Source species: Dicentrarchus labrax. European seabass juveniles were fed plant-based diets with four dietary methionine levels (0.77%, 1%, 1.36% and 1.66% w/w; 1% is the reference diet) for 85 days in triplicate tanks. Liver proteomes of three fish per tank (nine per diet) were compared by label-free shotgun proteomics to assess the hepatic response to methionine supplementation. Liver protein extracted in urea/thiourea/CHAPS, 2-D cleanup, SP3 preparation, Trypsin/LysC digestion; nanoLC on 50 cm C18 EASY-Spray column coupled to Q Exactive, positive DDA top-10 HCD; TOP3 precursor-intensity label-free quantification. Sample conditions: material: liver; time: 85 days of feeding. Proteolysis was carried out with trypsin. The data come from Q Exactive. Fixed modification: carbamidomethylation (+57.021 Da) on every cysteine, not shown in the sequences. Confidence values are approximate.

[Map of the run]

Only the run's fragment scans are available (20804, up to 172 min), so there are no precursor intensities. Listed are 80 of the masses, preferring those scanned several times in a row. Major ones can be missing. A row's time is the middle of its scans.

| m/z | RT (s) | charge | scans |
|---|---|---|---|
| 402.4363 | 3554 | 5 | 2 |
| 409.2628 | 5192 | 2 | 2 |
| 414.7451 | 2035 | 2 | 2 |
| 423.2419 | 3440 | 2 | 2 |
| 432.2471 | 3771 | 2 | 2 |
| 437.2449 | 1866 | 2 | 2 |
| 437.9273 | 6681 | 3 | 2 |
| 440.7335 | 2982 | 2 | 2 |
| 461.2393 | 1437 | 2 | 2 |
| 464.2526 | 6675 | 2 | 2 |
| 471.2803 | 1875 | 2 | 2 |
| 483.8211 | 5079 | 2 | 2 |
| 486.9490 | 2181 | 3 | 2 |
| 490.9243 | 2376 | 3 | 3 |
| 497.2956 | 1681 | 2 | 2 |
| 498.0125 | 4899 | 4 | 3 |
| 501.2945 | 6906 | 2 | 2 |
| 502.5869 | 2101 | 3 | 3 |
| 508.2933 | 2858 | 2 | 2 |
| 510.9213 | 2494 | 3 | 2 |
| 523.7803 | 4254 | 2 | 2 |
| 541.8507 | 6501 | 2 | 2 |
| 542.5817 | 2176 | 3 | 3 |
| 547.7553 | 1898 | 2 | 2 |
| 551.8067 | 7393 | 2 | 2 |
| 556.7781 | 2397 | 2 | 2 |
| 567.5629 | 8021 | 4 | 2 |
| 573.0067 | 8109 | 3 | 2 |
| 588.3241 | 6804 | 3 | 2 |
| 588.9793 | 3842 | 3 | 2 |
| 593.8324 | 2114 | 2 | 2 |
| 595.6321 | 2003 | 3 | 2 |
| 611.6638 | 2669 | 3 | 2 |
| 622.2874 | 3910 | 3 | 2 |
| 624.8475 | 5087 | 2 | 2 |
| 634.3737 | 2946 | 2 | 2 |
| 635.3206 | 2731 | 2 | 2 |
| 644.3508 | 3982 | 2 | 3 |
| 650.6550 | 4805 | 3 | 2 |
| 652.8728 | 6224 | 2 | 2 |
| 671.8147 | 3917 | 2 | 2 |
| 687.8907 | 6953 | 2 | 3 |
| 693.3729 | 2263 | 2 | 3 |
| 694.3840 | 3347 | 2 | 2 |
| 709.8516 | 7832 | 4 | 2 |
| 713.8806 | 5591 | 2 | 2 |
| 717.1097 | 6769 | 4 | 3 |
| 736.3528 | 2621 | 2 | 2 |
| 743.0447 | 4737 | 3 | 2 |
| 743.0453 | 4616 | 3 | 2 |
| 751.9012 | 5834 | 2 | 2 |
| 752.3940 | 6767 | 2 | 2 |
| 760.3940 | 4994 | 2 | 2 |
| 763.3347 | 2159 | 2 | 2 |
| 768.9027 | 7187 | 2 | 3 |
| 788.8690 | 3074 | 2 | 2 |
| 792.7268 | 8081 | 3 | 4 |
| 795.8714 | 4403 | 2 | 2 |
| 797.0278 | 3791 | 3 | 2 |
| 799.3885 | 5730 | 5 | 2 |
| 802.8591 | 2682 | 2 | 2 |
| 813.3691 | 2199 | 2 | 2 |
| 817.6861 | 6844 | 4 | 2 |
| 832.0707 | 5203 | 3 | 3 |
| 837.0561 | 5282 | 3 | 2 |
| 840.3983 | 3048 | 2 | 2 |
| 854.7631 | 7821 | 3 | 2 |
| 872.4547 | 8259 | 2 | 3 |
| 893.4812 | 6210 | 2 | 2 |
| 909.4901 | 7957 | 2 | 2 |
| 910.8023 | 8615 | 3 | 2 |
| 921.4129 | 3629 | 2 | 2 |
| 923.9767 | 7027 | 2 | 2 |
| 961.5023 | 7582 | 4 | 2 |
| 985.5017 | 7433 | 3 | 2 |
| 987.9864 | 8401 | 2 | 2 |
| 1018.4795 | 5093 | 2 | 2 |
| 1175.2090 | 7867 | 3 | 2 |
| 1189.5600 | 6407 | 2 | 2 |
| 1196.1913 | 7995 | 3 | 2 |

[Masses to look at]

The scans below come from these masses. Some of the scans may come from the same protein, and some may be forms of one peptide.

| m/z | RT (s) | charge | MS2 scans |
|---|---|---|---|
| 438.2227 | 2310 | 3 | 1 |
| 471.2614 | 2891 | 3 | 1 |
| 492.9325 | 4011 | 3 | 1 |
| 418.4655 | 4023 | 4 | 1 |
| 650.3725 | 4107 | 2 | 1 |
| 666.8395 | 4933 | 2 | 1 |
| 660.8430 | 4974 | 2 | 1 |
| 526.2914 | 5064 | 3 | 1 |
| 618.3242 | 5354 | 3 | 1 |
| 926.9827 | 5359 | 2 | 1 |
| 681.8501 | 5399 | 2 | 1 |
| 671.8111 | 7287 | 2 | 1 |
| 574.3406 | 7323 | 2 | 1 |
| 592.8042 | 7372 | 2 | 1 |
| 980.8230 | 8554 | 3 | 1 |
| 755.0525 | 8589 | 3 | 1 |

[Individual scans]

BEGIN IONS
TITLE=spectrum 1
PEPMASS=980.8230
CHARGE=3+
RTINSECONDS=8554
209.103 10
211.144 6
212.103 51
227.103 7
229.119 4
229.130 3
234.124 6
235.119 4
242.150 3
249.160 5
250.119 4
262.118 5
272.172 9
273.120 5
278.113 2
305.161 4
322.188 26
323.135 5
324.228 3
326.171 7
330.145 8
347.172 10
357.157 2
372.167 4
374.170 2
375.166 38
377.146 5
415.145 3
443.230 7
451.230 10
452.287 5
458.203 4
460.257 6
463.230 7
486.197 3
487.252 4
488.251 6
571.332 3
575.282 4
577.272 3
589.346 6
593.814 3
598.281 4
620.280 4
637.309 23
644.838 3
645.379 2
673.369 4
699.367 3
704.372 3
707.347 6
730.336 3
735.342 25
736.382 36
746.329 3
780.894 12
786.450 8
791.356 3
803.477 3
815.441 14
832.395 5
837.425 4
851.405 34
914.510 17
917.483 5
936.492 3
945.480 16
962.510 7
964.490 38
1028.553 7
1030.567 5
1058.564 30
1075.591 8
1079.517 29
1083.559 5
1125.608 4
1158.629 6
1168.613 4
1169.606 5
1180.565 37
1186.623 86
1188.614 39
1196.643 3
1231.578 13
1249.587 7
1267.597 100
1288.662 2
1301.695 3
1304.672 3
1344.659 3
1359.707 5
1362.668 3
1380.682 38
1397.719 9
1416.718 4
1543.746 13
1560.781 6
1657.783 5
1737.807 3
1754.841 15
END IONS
Assignments: 211.144 -> int PL, 212.103 -> int NP, 229.119 -> int LD, 235.119 -> int HP, 242.150 -> int LQ, 250.119 -> int NY-CO, 273.120 -> b3, 278.113 -> int NY, 305.161 -> y2-NH3, 322.188 -> y2, 324.228 -> int PIL, 326.171 -> int PLD, 375.166 -> int PNY, 451.230 -> y3, 452.287 -> int PILQ, 463.230 -> int PLDH, 488.251 -> int PNYL, 575.282 -> int PNYLS, 593.814 -> b11++, 598.281 -> b6, 620.280 -> y4-NH3, 637.309 -> y4, 673.369 -> int PLDHPI, 699.367 -> b13++, 707.347 -> a7, 735.342 -> b7, 736.382 -> y5, 780.894 -> b14++, 832.395 -> b8, 851.405 -> y6, 917.483 -> a9, 945.480 -> b9, 964.490 -> y7, 1030.567 -> a10, 1058.564 -> b10, 1079.517 -> y8, 1158.629 -> a11, 1168.613 -> b11-H2O, 1169.606 -> b11-NH3, 1180.565 -> y9, 1186.623 -> b11, 1249.587 -> y10-H2O, 1267.597 -> y10, 1362.668 -> y11-H2O, 1380.682 -> y11, 1397.719 -> b13, 1543.746 -> y12, 1560.781 -> b14, 1657.783 -> y13, 1737.807 -> y14-NH3, 1754.841 -> y14
Candidate peptides:
1. SANPLDHPILQPNYLSTDIDVWEFR | high, 99%
Likely co-fragmented peptide: AHYM[+15.9949]VQPLAFHTPDCNCQGFIDLPEFPFGLEPR, 4+, precursor 980.71. Ions: 209.103 -> b2, 272.172 -> y2, 372.167 -> b3, 746.329 -> b6, 815.441 -> y7, 962.510 -> y8, 1188.614 -> y10, 1301.695 -> y11, 1416.718 -> y12

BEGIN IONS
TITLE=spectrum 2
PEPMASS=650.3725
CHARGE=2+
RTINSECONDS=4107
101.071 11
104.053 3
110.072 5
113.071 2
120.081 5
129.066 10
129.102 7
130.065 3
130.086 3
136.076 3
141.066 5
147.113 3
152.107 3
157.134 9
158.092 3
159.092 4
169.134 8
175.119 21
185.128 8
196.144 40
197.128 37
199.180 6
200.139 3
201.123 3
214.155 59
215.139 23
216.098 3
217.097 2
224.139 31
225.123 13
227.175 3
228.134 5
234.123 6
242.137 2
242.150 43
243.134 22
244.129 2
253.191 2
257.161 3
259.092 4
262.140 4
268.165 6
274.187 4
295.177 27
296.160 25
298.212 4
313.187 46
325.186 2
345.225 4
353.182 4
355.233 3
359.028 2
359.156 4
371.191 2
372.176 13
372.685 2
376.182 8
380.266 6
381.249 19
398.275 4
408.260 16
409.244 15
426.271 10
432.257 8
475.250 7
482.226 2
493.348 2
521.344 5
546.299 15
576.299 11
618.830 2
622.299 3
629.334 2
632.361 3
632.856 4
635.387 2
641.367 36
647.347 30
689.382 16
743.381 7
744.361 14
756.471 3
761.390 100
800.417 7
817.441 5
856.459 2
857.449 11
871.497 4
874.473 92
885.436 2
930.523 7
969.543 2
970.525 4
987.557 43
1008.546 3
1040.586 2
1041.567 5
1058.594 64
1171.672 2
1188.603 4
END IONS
Assignments: 101.071 -> a1, 157.134 -> int LA-CO, 158.092 -> y1-NH3, 175.119 -> y1, 185.128 -> int LA, 199.180 -> int LL-CO, 200.139 -> int LN-CO, 214.155 -> a2, 216.098 -> int NT, 224.139 -> b2-H2O, 225.123 -> b2-NH3, 227.175 -> int LL, 228.134 -> int LN, 242.150 -> b2, 257.161 -> y2-NH3, 274.187 -> y2, 295.177 -> b3-H2O, 296.160 -> b3-NH3, 298.212 -> int LAL, 313.187 -> b3, 345.225 -> y3, 372.685 -> y7-NH3++, 398.275 -> a4, 408.260 -> b4-H2O, 409.244 -> b4-NH3, 426.271 -> b4, 432.257 -> y4, 521.344 -> b5-H2O, 546.299 -> y5, 629.334 -> y6-H2O, 635.387 -> b6-H2O, 641.367 -> parent-H2O++, 647.347 -> y6, 743.381 -> y7-H2O, 744.361 -> y7-NH3, 761.390 -> y7, 856.459 -> y8-H2O, 857.449 -> y8-NH3, 874.473 -> y8, 969.543 -> y9-H2O, 970.525 -> y9-NH3, 987.557 -> y9, 1008.546 -> b10-H2O, 1040.586 -> y10-H2O, 1041.567 -> y10-NH3, 1058.594 -> y10, 1171.672 -> y11
Candidate peptides:
1. QLALLNTNSAVR | high, 99%

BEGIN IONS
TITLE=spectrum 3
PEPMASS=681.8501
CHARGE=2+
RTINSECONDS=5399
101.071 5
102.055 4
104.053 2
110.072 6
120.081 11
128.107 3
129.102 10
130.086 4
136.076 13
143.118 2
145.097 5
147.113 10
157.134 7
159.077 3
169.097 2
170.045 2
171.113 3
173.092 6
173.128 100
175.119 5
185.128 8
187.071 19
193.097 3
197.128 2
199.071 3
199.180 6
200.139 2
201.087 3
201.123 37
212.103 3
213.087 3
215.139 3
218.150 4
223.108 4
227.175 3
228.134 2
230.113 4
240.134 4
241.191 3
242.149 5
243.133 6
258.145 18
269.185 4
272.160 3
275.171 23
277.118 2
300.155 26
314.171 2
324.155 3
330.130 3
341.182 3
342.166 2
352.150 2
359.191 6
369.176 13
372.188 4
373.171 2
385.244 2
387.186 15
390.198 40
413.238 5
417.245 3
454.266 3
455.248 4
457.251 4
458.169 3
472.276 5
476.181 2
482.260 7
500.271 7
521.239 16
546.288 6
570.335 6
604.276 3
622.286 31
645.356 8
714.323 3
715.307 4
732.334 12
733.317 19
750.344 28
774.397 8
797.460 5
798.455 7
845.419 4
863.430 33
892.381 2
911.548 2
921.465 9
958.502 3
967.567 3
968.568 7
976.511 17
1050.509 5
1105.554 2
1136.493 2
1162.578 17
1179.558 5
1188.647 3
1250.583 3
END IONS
Assignments: 101.071 -> Imm-Q, 102.055 -> Imm-E, 104.053 -> Imm-M, 129.102 -> y1-H2O, 130.086 -> y1-NH3, 143.118 -> int LG-CO, 147.113 -> y1, 159.077 -> int GE-CO, 171.113 -> int LG, 173.128 -> a2, 187.071 -> int GE, 199.180 -> int LI-CO, 200.139 -> y2-H2O, 201.123 -> b2, 212.103 -> int QT-H2O, 215.139 -> int EL-CO, 218.150 -> y2, 227.175 -> int LI, 230.113 -> int QT, 240.134 -> b3-H2O, 242.149 -> int IQ, 243.133 -> int EL, 258.145 -> b3, 275.171 -> y3, 300.155 -> int LGE, 359.191 -> a4, 369.176 -> b4-H2O, 372.188 -> y4-H2O, 373.171 -> y4-NH3, 387.186 -> b4, 390.198 -> y4, 413.238 -> int LGEL, 472.276 -> a5, 476.181 -> int QTMN[+0.9840], 482.260 -> b5-H2O, 500.271 -> b5, 521.239 -> y5, 604.276 -> y6-H2O, 622.286 -> y6, 732.334 -> y7-H2O, 733.317 -> y7-NH3, 750.344 -> y7, 845.419 -> y8-H2O, 863.430 -> y8, 958.502 -> y9-H2O, 976.511 -> y9, 1105.554 -> y10, 1162.578 -> y11
Candidate peptides:
1. SLGELIQTMN[+0.9840]GAK | high, 99%

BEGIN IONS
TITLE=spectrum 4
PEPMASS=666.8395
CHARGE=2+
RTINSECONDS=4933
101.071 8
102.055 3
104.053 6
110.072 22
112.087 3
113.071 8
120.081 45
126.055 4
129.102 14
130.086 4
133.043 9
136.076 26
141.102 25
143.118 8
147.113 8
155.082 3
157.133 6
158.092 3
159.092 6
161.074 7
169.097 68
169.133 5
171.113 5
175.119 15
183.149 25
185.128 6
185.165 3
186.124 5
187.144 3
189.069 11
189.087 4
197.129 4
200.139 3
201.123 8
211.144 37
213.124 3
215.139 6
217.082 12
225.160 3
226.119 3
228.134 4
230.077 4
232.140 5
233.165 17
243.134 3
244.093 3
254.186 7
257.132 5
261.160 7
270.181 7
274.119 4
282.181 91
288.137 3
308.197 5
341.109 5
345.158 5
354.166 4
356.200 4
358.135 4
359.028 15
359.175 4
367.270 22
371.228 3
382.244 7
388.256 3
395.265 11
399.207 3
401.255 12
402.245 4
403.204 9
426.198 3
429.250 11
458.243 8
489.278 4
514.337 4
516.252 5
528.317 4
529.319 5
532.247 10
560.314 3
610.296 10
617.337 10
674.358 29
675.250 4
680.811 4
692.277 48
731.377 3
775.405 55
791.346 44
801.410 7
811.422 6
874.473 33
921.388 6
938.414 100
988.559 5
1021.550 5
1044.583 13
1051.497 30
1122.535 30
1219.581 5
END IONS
Assignments: 102.055 -> Imm-E, 112.087 -> Imm-R-NH3, 120.081 -> Imm-F, 133.043 -> Imm-C(cam), 141.102 -> int PA-CO, 157.133 -> int AI-CO, 158.092 -> y1-NH3, 169.097 -> int PA, 175.119 -> y1, 183.149 -> a2, 185.128 -> int AI, 211.144 -> b2, 233.165 -> int IF-CO, 244.093 -> int EN, 254.186 -> a3, 261.160 -> int IF, 282.181 -> b3, 358.135 -> int ENN, 367.270 -> a4, 395.265 -> b4, 403.204 -> y3, 429.250 -> int PAIF, 528.317 -> int PAIFV, 532.247 -> y4, 610.296 -> y10++, 675.250 -> y5-NH3, 692.277 -> y5, 791.346 -> y6, 921.388 -> y7-NH3, 938.414 -> y7, 1051.497 -> y8, 1122.535 -> y9, 1219.581 -> y10
Candidate peptides:
1. LPAIFVCENNR | high, 99%

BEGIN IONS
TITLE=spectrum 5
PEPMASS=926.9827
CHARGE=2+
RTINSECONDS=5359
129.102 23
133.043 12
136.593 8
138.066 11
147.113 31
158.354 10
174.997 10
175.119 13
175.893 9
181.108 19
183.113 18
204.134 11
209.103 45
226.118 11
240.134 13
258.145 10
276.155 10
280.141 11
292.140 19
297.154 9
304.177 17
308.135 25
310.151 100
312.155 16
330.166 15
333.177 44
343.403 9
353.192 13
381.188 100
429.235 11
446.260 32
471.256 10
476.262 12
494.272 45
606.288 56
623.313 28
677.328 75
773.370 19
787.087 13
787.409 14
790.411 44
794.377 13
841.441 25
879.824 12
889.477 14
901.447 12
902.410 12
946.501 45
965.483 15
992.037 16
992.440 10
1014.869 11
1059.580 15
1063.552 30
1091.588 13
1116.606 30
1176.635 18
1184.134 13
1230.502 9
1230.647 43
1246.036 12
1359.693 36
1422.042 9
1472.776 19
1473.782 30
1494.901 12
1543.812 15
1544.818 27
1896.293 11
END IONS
Assignments: 129.102 -> y1-H2O, 133.043 -> Imm-C(cam), 147.113 -> y1, 181.108 -> int AH-CO, 209.103 -> int AH, 258.145 -> y2-H2O, 276.155 -> y2, 280.141 -> int AHA, 292.140 -> b3-H2O, 310.151 -> b3, 333.177 -> y3, 353.192 -> a4, 381.188 -> b4, 429.235 -> y4-NH3, 446.260 -> y4, 476.262 -> b5-H2O, 494.272 -> b5, 606.288 -> y5, 623.313 -> b6, 677.328 -> y6, 790.411 -> y7, 794.377 -> b8, 889.477 -> y8, 946.501 -> y9, 1059.580 -> y10, 1063.552 -> b11, 1116.606 -> y11, 1176.635 -> b12, 1230.647 -> y12, 1359.693 -> y13, 1472.776 -> y14, 1473.782 -> y14 isotope, 1543.812 -> y15, 1544.818 -> y15 isotope
Candidate peptides:
1. TAHALENGLGVIACIGEK | high, 99%

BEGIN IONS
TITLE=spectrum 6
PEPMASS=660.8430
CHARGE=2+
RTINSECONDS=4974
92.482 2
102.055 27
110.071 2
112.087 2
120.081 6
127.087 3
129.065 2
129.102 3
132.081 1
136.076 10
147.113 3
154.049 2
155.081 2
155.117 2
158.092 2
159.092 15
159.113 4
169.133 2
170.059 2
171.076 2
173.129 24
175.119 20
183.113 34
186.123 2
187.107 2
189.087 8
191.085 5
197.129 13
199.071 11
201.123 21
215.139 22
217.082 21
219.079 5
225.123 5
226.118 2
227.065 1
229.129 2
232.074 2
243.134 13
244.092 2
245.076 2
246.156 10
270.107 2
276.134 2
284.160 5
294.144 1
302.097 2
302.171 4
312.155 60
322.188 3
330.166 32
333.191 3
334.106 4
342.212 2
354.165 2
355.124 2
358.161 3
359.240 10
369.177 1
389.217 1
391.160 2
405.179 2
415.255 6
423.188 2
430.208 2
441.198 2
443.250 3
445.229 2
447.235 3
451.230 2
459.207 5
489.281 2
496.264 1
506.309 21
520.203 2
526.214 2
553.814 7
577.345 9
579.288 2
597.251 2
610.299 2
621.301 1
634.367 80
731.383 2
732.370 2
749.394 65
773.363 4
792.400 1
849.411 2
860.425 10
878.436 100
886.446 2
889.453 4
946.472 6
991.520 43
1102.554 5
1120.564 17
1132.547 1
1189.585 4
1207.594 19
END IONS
Assignments: 102.055 -> Imm-E, 112.087 -> Imm-R-NH3, 120.081 -> Imm-F, 129.065 -> int GA, 158.092 -> y1-NH3, 173.129 -> a2, 175.119 -> y1, 183.113 -> b2-H2O, 189.087 -> int SE-CO, 199.071 -> int SE-H2O, 201.123 -> b2, 215.139 -> int EI-CO, 217.082 -> int SE, 225.123 -> int EI-H2O, 227.065 -> int ED-H2O, 229.129 -> y2-NH3, 243.134 -> int EI, 244.092 -> int DGA, 245.076 -> int ED, 246.156 -> y2, 276.134 -> int GAF, 302.097 -> int EDG, 302.171 -> a3, 312.155 -> b3-H2O, 330.166 -> b3, 342.212 -> y3-NH3, 358.161 -> int IED, 359.240 -> y3, 389.217 -> int GAFL, 391.160 -> int DGAF, 415.255 -> a4, 443.250 -> b4, 459.207 -> int SEIE, 489.281 -> y4-NH3, 496.264 -> y9++, 506.309 -> y4, 577.345 -> y5, 634.367 -> y6, 731.383 -> y7-H2O, 732.370 -> y7-NH3, 749.394 -> y7, 860.425 -> y8-H2O, 878.436 -> y8, 991.520 -> y9, 1102.554 -> y10-H2O, 1120.564 -> y10, 1189.585 -> y11-H2O, 1207.594 -> y11
Candidate peptides:
1. ISEIEDGAFLAR | high, 99%
Likely co-fragmented peptide: M[+15.9949]ADVIYYNWK, 2+, precursor 659.81. Ions: 147.113 -> y1, 219.079 -> b2, 333.191 -> y2, 334.106 -> b3, 447.235 -> y3, 610.299 -> y4, 773.363 -> y5, 886.446 -> y6

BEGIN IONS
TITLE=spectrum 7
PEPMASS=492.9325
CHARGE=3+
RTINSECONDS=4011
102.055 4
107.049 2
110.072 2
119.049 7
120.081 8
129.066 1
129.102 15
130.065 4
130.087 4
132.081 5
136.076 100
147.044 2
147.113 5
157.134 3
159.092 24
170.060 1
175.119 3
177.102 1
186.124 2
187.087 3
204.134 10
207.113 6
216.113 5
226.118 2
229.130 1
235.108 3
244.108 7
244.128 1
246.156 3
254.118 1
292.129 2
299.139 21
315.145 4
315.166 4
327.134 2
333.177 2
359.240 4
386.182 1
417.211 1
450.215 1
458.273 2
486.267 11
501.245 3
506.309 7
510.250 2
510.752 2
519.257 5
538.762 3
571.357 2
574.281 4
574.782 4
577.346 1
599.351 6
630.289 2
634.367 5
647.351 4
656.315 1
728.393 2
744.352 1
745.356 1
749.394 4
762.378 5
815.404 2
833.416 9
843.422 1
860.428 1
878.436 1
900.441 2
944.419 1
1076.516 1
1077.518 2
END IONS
Compared with scan 6, the neutral mass is about 156.10 Da heavier. The peaks in common include scan 6's y1, y2, y3, y4, y5, y6, y7 and y8. Moved by the same mass: scan 6's b3 to 486.267 (b4 here), b4 to 599.351 (b5 here).
Assignments: 102.055 -> Imm-E, 120.081 -> Imm-F, 175.119 -> y1, 229.130 -> y2-NH3, 246.156 -> y2, 359.240 -> y3, 458.273 -> a4, 486.267 -> b4, 506.309 -> y4, 571.357 -> a5, 577.346 -> y5, 599.351 -> b5, 634.367 -> y6, 728.393 -> b6, 749.394 -> y7, 843.422 -> b7, 860.428 -> y8-H2O, 878.436 -> y8, 900.441 -> b8
Candidate peptides:
1. RISEIEDGAFLAR | high, 99%
Likely co-fragmented peptide: YYAGWADKWEGK, 3+, precursor 491.90. Ions: 147.113 -> y1, 204.134 -> y2, 327.134 -> b2, 333.177 -> y3, 519.257 -> y4, 647.351 -> y5, 762.378 -> y6, 833.416 -> y7, 1076.516 -> y9

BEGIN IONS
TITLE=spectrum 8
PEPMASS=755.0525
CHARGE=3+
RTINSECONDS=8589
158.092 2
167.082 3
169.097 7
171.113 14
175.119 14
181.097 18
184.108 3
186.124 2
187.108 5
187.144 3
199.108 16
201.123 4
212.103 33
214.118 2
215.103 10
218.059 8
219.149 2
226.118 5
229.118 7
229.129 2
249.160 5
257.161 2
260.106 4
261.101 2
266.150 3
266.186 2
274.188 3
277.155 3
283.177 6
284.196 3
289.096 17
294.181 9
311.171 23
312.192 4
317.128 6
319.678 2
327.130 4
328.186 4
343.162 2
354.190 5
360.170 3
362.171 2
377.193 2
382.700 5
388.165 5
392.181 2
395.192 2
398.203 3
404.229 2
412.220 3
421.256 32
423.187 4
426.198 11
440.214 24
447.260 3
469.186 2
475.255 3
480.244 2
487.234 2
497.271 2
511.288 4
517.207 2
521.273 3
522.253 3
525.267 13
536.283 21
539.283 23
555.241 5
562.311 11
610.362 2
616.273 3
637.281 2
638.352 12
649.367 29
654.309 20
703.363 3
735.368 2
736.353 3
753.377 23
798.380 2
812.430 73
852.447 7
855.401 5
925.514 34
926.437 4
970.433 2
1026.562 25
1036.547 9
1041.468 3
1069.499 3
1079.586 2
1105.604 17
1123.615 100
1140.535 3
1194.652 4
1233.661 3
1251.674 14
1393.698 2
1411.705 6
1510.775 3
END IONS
Assignments: 158.092 -> y1-NH3, 169.097 -> int AP, 171.113 -> int PT-CO, 175.119 -> y1, 181.097 -> int PT-H2O, 184.108 -> int PN-CO, 186.124 -> int NV-CO, 187.108 -> a2, 199.108 -> int PT, 201.123 -> int VE-CO, 212.103 -> int PN, 214.118 -> int NV, 215.103 -> b2, 218.059 -> int CG, 226.118 -> int GAP, 229.118 -> int VE, 249.160 -> int IY-CO, 257.161 -> y2-NH3, 260.106 -> int VC, 274.188 -> y2, 277.155 -> int IY, 289.096 -> int CGA, 294.181 -> int PTI-H2O, 311.171 -> int PNV, 312.192 -> int PTI, 317.128 -> int VCG, 327.130 -> int DPN, 328.186 -> int VEV, 343.162 -> int NVE, 362.171 -> int DFV, 388.165 -> int VCGA, 392.181 -> int YLD, 398.203 -> y6-NH3++, 404.229 -> y3-NH3, 421.256 -> y3, 426.198 -> b4, 440.214 -> int PNVE, 475.255 -> int PTIY, 497.271 -> a5, 525.267 -> b5, 536.283 -> y4, 539.283 -> int PNVEV, 562.311 -> y9++, 637.281 -> b6-NH3, 638.352 -> int PNVEVV, 649.367 -> y5, 654.309 -> b6, 703.363 -> int PTIYLD, 735.368 -> b7-H2O, 736.353 -> b7-NH3, 753.377 -> b7, 812.430 -> y6, 852.447 -> b8, 925.514 -> y7, 1026.562 -> y8, 1069.499 -> b10, 1105.604 -> y9-H2O, 1123.615 -> y9, 1140.535 -> b11, 1194.652 -> y10, 1233.661 -> y11-H2O, 1251.674 -> y11, 1393.698 -> y12-H2O, 1411.705 -> y12, 1510.775 -> y13
Candidate peptides:
1. VDPNVEVVCGAPTIYLDFVR | high, 99%

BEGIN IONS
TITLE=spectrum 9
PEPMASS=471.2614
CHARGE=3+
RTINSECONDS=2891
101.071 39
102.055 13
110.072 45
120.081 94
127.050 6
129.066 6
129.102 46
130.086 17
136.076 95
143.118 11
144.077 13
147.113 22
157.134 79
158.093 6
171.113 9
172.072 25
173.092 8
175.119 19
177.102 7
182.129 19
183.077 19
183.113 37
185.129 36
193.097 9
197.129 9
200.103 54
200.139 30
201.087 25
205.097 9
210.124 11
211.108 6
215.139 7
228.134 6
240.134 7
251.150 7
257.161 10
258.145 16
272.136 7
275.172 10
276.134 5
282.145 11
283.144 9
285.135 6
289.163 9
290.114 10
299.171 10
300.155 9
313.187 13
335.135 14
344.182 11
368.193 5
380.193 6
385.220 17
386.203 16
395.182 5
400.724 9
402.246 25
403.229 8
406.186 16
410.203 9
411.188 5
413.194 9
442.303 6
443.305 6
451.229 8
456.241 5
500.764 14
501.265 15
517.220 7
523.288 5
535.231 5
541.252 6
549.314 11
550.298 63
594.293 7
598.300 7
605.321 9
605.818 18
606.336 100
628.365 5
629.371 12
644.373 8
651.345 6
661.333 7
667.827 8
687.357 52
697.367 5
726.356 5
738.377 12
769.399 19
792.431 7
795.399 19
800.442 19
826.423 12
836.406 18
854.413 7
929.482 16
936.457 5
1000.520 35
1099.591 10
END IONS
Assignments: 101.071 -> Imm-Q, 102.055 -> Imm-E, 110.072 -> Imm-H, 120.081 -> Imm-F, 129.102 -> y1-H2O, 130.086 -> y1-NH3, 147.113 -> y1, 157.134 -> a2, 185.129 -> b2, 257.161 -> y2-H2O, 258.145 -> y2-NH3, 275.172 -> y2, 282.145 -> int VAE-H2O, 299.171 -> int AQV, 300.155 -> int VAE, 313.187 -> b3, 344.182 -> y5++, 380.193 -> int EIH, 385.220 -> y3-H2O, 386.203 -> y3-NH3, 400.724 -> y6++, 403.229 -> y3, 413.194 -> int HFQ, 451.229 -> int AEIH, 456.241 -> y7-H2O++, 500.764 -> y8++, 501.265 -> y8++ isotope, 541.252 -> int HFQQ, 550.298 -> y4, 605.321 -> y10-H2O++, 605.818 -> y10-NH3++, 687.357 -> y5, 800.442 -> y6, 929.482 -> y7, 1000.520 -> y8, 1099.591 -> y9
Candidate peptides:
1. LAQVAEIHFQQK | high, 99%

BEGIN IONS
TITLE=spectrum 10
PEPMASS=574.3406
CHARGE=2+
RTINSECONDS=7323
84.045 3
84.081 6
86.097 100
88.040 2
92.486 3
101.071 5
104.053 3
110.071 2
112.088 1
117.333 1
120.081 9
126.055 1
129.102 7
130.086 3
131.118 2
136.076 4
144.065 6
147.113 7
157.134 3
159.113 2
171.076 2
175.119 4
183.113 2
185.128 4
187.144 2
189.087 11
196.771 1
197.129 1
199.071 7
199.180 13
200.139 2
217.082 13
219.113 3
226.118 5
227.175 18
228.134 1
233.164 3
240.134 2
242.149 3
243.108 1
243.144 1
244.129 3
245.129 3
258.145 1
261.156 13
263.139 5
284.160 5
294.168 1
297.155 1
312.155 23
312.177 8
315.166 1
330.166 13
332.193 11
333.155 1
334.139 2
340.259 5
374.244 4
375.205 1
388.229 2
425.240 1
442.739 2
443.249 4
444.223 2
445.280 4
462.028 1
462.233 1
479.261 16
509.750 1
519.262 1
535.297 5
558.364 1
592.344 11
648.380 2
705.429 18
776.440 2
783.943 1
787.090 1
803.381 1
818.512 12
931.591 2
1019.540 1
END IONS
Assignments: 84.081 -> Imm-K-NH3, 86.097 -> Imm-L/I, 88.040 -> a1, 120.081 -> Imm-F, 129.102 -> y1-H2O, 130.086 -> y1-NH3, 147.113 -> y1, 189.087 -> a2, 199.071 -> b2-H2O, 199.180 -> int II-CO, 217.082 -> b2, 219.113 -> int FA, 227.175 -> int II, 243.144 -> y2-H2O, 244.129 -> y2-NH3, 261.156 -> y2, 312.155 -> b3-H2O, 315.166 -> y3-NH3, 330.166 -> b3, 332.193 -> y3, 333.155 -> int FAN, 340.259 -> int IIL, 374.244 -> int LIF, 425.240 -> b4-H2O, 443.249 -> b4, 445.280 -> int LIFA, 462.233 -> y4-NH3, 479.261 -> y4, 592.344 -> y5, 705.429 -> y6, 818.512 -> y7, 931.591 -> y8
Candidate peptides:
1. DTIILIFANK | high, 99%

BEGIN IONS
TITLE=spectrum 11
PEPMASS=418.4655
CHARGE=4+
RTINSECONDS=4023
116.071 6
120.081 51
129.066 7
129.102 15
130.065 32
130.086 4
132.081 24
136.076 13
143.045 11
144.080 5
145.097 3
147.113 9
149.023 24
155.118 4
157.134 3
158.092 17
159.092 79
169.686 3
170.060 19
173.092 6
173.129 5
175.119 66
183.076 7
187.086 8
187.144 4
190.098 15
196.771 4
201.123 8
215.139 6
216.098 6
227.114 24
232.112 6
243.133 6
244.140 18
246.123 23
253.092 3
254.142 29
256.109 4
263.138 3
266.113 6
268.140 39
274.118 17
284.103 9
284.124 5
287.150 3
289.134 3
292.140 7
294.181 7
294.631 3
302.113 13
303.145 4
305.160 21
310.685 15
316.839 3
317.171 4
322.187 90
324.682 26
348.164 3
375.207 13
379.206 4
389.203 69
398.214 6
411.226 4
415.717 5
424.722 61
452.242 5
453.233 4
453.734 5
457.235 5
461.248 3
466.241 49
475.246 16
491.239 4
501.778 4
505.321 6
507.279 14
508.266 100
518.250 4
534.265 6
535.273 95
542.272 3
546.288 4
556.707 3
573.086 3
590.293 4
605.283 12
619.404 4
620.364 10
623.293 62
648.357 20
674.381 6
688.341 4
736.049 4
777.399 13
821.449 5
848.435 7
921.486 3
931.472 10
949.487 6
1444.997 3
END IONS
Assignments: 120.081 -> Imm-F, 145.097 -> int AT-CO, 158.092 -> y1-NH3, 159.092 -> Imm-W, 173.092 -> int AT, 173.129 -> int TV-CO, 175.119 -> y1, 201.123 -> int TV, 215.139 -> int LE-CO, 227.114 -> b2-NH3, 243.133 -> int LE, 244.140 -> b2, 246.123 -> y3-NH3++, 268.140 -> b5++, 274.118 -> int DW-CO, 292.140 -> int PGH, 302.113 -> int DW, 303.145 -> y4-H2O++, 305.160 -> y2-NH3, 322.187 -> y2, 324.682 -> b6++, 389.203 -> b7++, 398.214 -> b4, 415.717 -> b8-H2O++, 424.722 -> b8++, 466.241 -> b9-H2O++, 475.246 -> b9++, 491.239 -> y3-NH3, 507.279 -> a5, 508.266 -> y3, 518.250 -> b5-NH3, 534.265 -> int PGHLE, 535.273 -> b5, 605.283 -> y4-H2O, 620.364 -> a6, 623.293 -> y4, 648.357 -> b6, 777.399 -> b7, 848.435 -> b8, 921.486 -> a9, 931.472 -> b9-H2O, 949.487 -> b9
Candidate peptides:
1. SRPGHLEATVDWFR | high, 99%

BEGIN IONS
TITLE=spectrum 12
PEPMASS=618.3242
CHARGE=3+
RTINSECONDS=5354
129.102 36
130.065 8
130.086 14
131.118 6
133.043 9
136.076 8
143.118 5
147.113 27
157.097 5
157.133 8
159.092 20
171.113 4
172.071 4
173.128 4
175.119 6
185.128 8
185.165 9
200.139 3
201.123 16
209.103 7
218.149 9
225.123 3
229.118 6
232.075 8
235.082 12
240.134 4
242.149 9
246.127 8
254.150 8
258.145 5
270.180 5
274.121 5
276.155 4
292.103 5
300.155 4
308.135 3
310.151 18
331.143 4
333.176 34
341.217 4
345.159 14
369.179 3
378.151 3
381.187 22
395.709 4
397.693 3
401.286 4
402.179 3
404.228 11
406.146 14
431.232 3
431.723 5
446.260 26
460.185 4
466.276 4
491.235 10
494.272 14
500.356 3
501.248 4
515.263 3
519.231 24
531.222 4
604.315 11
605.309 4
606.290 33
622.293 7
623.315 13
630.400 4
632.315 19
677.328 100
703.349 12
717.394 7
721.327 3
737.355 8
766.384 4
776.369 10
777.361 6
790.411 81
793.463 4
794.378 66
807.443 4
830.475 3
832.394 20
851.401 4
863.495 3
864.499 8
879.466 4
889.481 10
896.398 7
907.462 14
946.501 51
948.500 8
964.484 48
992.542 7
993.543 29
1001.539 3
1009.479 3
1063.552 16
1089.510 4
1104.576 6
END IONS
The same neutral mass as scan 5, in a different charge state and at about the same time. The peaks in common include that scan's y2, y3, y4, y5, y6, y7, y8 and y9.
Assignments: 129.102 -> y1-H2O, 130.086 -> y1-NH3, 133.043 -> Imm-C(cam), 143.118 -> int GL-CO, 147.113 -> y1, 157.097 -> int GV, 157.133 -> int AL-CO, 171.113 -> int GL, 172.071 -> int NG, 185.128 -> int AL, 209.103 -> int AH, 232.075 -> int AC, 246.127 -> int CI-CO, 258.145 -> y2-H2O, 270.180 -> int LGV, 274.121 -> int CI, 276.155 -> y2, 300.155 -> int IGE, 310.151 -> b3, 331.143 -> int CIG, 333.176 -> y3, 341.217 -> int GVIA, 345.159 -> int IAC, 369.179 -> b7++, 381.187 -> b4, 395.709 -> y7++, 397.693 -> b8++, 402.179 -> int ACIG, 446.260 -> y4, 460.185 -> int CIGE, 466.276 -> a5, 494.272 -> b5, 605.309 -> b6-H2O, 606.290 -> y5, 623.315 -> b6, 677.328 -> y6, 737.355 -> b7, 766.384 -> a8, 776.369 -> b8-H2O, 790.411 -> y7, 794.378 -> b8, 879.466 -> a9, 889.481 -> y8, 907.462 -> b9, 946.501 -> y9, 964.484 -> b10, 1063.552 -> b11
Candidate peptides:
1. TAHALENGLGVIACIGEK | high, 99%

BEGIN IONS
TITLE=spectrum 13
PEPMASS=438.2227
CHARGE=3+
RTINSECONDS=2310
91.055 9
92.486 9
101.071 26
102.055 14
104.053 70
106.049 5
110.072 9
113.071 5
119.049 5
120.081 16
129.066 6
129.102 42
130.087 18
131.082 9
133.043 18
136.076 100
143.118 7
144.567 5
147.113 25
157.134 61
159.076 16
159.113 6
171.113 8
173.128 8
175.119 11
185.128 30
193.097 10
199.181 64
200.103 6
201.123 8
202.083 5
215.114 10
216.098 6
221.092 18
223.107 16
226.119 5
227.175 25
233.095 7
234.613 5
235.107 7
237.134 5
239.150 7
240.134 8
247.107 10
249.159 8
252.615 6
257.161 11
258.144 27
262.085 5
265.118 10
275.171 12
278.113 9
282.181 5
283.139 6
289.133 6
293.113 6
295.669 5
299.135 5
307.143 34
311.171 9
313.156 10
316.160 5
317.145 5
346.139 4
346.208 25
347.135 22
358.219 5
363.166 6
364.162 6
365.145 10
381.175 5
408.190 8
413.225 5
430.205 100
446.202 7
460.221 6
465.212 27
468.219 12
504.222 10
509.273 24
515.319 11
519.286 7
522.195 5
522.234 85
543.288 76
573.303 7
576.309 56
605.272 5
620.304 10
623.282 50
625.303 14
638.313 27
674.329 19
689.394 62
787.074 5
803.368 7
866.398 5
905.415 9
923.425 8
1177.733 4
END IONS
Assignments: 129.102 -> y1-H2O, 130.087 -> y1-NH3, 133.043 -> Imm-C(cam), 136.076 -> Imm-Y, 147.113 -> y1, 199.181 -> a2, 202.083 -> int GGS, 216.098 -> int TGG, 227.175 -> b2, 240.134 -> int VTG-H2O, 252.615 -> y5-H2O++, 258.144 -> int VTG, 278.113 -> int YGG, 289.133 -> y2-H2O, 307.143 -> y2, 317.145 -> int TGGT, 365.145 -> int YGGS, 408.190 -> y3, 465.212 -> y4, 504.222 -> y5-H2O, 522.234 -> y5, 573.303 -> b6-H2O, 605.272 -> y6-H2O, 623.282 -> y6, 866.398 -> y9, 905.415 -> y10-H2O, 923.425 -> y10
Candidate peptides:
1. IIYGGSVTGGTCK | high, 99%

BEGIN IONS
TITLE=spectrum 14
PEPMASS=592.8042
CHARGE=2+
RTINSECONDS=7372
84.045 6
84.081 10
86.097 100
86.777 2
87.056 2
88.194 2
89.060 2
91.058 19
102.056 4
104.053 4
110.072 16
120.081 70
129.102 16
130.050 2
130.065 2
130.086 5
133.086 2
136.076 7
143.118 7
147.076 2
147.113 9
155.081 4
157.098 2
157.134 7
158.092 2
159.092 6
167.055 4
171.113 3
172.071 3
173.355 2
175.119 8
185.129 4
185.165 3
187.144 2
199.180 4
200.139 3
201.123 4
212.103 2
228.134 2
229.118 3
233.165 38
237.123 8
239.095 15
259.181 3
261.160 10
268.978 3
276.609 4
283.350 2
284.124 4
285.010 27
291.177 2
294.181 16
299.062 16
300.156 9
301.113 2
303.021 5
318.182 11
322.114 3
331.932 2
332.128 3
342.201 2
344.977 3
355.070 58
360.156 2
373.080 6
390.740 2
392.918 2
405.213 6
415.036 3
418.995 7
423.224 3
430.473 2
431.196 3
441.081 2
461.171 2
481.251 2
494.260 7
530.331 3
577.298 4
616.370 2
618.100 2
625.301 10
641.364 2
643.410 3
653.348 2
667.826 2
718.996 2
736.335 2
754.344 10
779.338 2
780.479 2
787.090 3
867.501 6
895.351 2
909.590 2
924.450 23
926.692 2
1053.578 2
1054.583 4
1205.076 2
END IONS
Assignments: 84.045 -> Imm-E-H2O, 84.081 -> Imm-K-NH3, 86.097 -> Imm-L/I, 102.056 -> Imm-E, 104.053 -> Imm-M, 120.081 -> Imm-F, 129.102 -> y1-H2O, 130.086 -> y1-NH3, 143.118 -> int GI-CO, 147.113 -> y1, 171.113 -> int GI, 233.165 -> a2, 261.160 -> b2, 294.181 -> y2, 300.156 -> int GIE, 318.182 -> b3, 332.128 -> int EMA, 405.213 -> y3-H2O, 423.224 -> y3, 431.196 -> int GIEM, 461.171 -> int EMAE, 494.260 -> y4, 625.301 -> y5, 736.335 -> y6-H2O, 754.344 -> y6, 924.450 -> y8
Candidate peptides:
1. LFGIEMAEFK | high, 99%

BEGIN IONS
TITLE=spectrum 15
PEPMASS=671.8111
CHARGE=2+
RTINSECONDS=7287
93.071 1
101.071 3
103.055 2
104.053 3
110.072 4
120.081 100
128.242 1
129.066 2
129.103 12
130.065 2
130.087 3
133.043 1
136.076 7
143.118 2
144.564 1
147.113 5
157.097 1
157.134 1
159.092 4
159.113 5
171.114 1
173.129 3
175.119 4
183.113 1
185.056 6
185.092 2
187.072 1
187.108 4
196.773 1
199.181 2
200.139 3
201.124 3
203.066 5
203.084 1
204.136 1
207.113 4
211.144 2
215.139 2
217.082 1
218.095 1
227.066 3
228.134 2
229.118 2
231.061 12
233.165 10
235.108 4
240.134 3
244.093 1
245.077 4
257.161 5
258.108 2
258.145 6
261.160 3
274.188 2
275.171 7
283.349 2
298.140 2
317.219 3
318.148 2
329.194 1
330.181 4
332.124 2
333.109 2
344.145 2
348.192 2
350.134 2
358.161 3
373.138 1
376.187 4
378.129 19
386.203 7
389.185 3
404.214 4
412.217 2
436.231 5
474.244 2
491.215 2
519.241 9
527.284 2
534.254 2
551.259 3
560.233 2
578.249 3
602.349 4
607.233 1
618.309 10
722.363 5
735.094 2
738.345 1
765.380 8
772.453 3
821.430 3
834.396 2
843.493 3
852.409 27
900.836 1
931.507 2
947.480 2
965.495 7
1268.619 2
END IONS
Assignments: 101.071 -> Imm-Q, 120.081 -> Imm-F, 129.103 -> y1-H2O, 130.087 -> y1-NH3, 147.113 -> y1, 173.129 -> int LS-CO, 183.113 -> int LS-H2O, 201.124 -> int LS, 203.066 -> a2, 207.113 -> int SF-CO, 217.082 -> int DE-CO, 227.066 -> int DE-H2O, 231.061 -> b2, 233.165 -> int FL-CO, 235.108 -> int SF, 245.077 -> int DE, 257.161 -> y2-H2O, 258.108 -> int EQ, 258.145 -> y2-NH3, 261.160 -> int FL, 275.171 -> y2, 330.181 -> int FLS-H2O, 344.145 -> int VDE, 348.192 -> int FLS, 350.134 -> a3, 373.138 -> int DEQ, 376.187 -> int DFL, 378.129 -> b3, 386.203 -> y3-H2O, 404.214 -> y3, 474.244 -> y8-H2O++, 491.215 -> b4, 519.241 -> y4, 560.233 -> b5-H2O, 578.249 -> b5, 618.309 -> y5, 765.380 -> y6, 834.396 -> y7-H2O, 852.409 -> y7, 947.480 -> y8-H2O, 965.495 -> y8
Candidate peptides:
1. DDFLSFVDEQK | high, 99%

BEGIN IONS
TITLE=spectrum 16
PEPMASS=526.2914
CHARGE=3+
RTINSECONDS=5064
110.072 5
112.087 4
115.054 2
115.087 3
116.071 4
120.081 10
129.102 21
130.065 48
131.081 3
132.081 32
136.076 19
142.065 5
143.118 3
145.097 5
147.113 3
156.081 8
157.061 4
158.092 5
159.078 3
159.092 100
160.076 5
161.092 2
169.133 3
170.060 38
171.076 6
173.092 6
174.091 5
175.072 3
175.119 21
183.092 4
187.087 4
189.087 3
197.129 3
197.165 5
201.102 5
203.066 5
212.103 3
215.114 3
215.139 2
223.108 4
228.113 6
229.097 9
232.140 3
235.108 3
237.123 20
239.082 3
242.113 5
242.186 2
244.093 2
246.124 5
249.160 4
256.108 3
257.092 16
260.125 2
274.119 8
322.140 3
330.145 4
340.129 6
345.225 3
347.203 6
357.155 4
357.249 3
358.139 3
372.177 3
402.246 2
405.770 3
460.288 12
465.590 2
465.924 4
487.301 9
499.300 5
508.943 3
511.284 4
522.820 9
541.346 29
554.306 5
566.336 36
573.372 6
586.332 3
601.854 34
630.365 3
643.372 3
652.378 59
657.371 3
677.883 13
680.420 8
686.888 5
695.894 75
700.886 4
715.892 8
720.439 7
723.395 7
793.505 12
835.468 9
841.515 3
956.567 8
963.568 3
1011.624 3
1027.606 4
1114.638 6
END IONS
Assignments: 112.087 -> Imm-R-NH3, 131.081 -> int AS-CO, 136.076 -> Imm-Y, 145.097 -> int TA-CO, 158.092 -> y1-NH3, 159.078 -> int AS, 159.092 -> Imm-W, 161.092 -> int ST-CO, 169.133 -> int PV-CO, 171.076 -> int ST-H2O, 173.092 -> int TA, 175.119 -> y1, 189.087 -> int ST, 197.129 -> int PV, 215.114 -> y2-NH3, 232.140 -> y2, 235.108 -> int AY, 242.113 -> int STA-H2O, 246.124 -> a2, 256.108 -> b2-H2O, 260.125 -> int STA, 274.119 -> b2, 322.140 -> int SAY, 345.225 -> y3, 357.155 -> b3-H2O, 405.770 -> y7++, 487.301 -> y8++, 522.820 -> y9++, 541.346 -> y5, 566.336 -> y10++, 601.854 -> y11++, 643.372 -> y12-H2O++, 652.378 -> y12++, 680.420 -> y6-NH3, 686.888 -> y13-H2O++, 695.894 -> y13++, 793.505 -> y7-NH3, 956.567 -> y8-NH3, 1027.606 -> y9-NH3, 1114.638 -> y10-NH3
Candidate peptides:
1. WSTASAYLRPVLGR | high, 99%
Likely co-fragmented peptide: KIEEIKDFLLTAR, 3+, precursor 525.98. Ions: 242.186 -> b2, 347.203 -> y3, 460.288 -> y4, 573.372 -> y5, 720.439 -> y6, 835.468 -> y7, 963.568 -> y8

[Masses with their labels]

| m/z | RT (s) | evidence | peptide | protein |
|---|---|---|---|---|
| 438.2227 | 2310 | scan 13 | IIYGGSVTGGTCK | tpi1b |
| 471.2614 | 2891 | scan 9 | LAQVAEIHFQQK | erlin1 |
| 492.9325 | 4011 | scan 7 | RISEIEDGAFLAR | erlin1 |
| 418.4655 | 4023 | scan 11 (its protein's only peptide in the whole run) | SRPGHLEATVDWFR | ppa2 (rests on one peptide) |
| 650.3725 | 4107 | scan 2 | QLALLNTNSAVR | Serine-threonine kinase receptor-associated protein (A0A8C4NTU9) |
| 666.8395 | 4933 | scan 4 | LPAIFVCENNR | pdha1a |
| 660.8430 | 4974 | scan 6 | ISEIEDGAFLAR | erlin1 |
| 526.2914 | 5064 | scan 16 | WSTASAYLRPVLGR | chdh |
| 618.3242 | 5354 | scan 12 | TAHALENGLGVIACIGEK | tpi1b |
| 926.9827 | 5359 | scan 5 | TAHALENGLGVIACIGEK | tpi1b |
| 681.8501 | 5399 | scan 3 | SLGELIQTMN[+0.9840]GAK | tpi1b |
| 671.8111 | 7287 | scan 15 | DDFLSFVDEQK | tmx1 |
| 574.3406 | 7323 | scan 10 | DTIILIFANK | arf6a |
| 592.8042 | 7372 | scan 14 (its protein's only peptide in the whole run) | LFGIEMAEFK | mrto4 (rests on one peptide) |
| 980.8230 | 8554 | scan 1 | SANPLDHPILQPNYLSTDIDVWEFR | chdh |
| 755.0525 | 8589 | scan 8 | VDPNVEVVCGAPTIYLDFVR | tpi1b |

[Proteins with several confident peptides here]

- Scans 1 and 16: 2 peptides of Choline dehydrogenase (chdh, A0A8P4KQV1). These scans cover residues 268-281 and 469-493 of its 624 residues.
- Scans 3, 5, 8, 12 and 13: 4 peptides of Triosephosphate isomerase (tpi1b, A0A8C4EEL3). These scans cover residues 19-51, 112-129 and 205-217 of its 247 residues.
- Scans 6, 7 and 9: 3 peptides of Erlin-1 (erlin1, A0A8C4DJ37). These scans cover residues 223-234 and 243-255 of its 406 residues.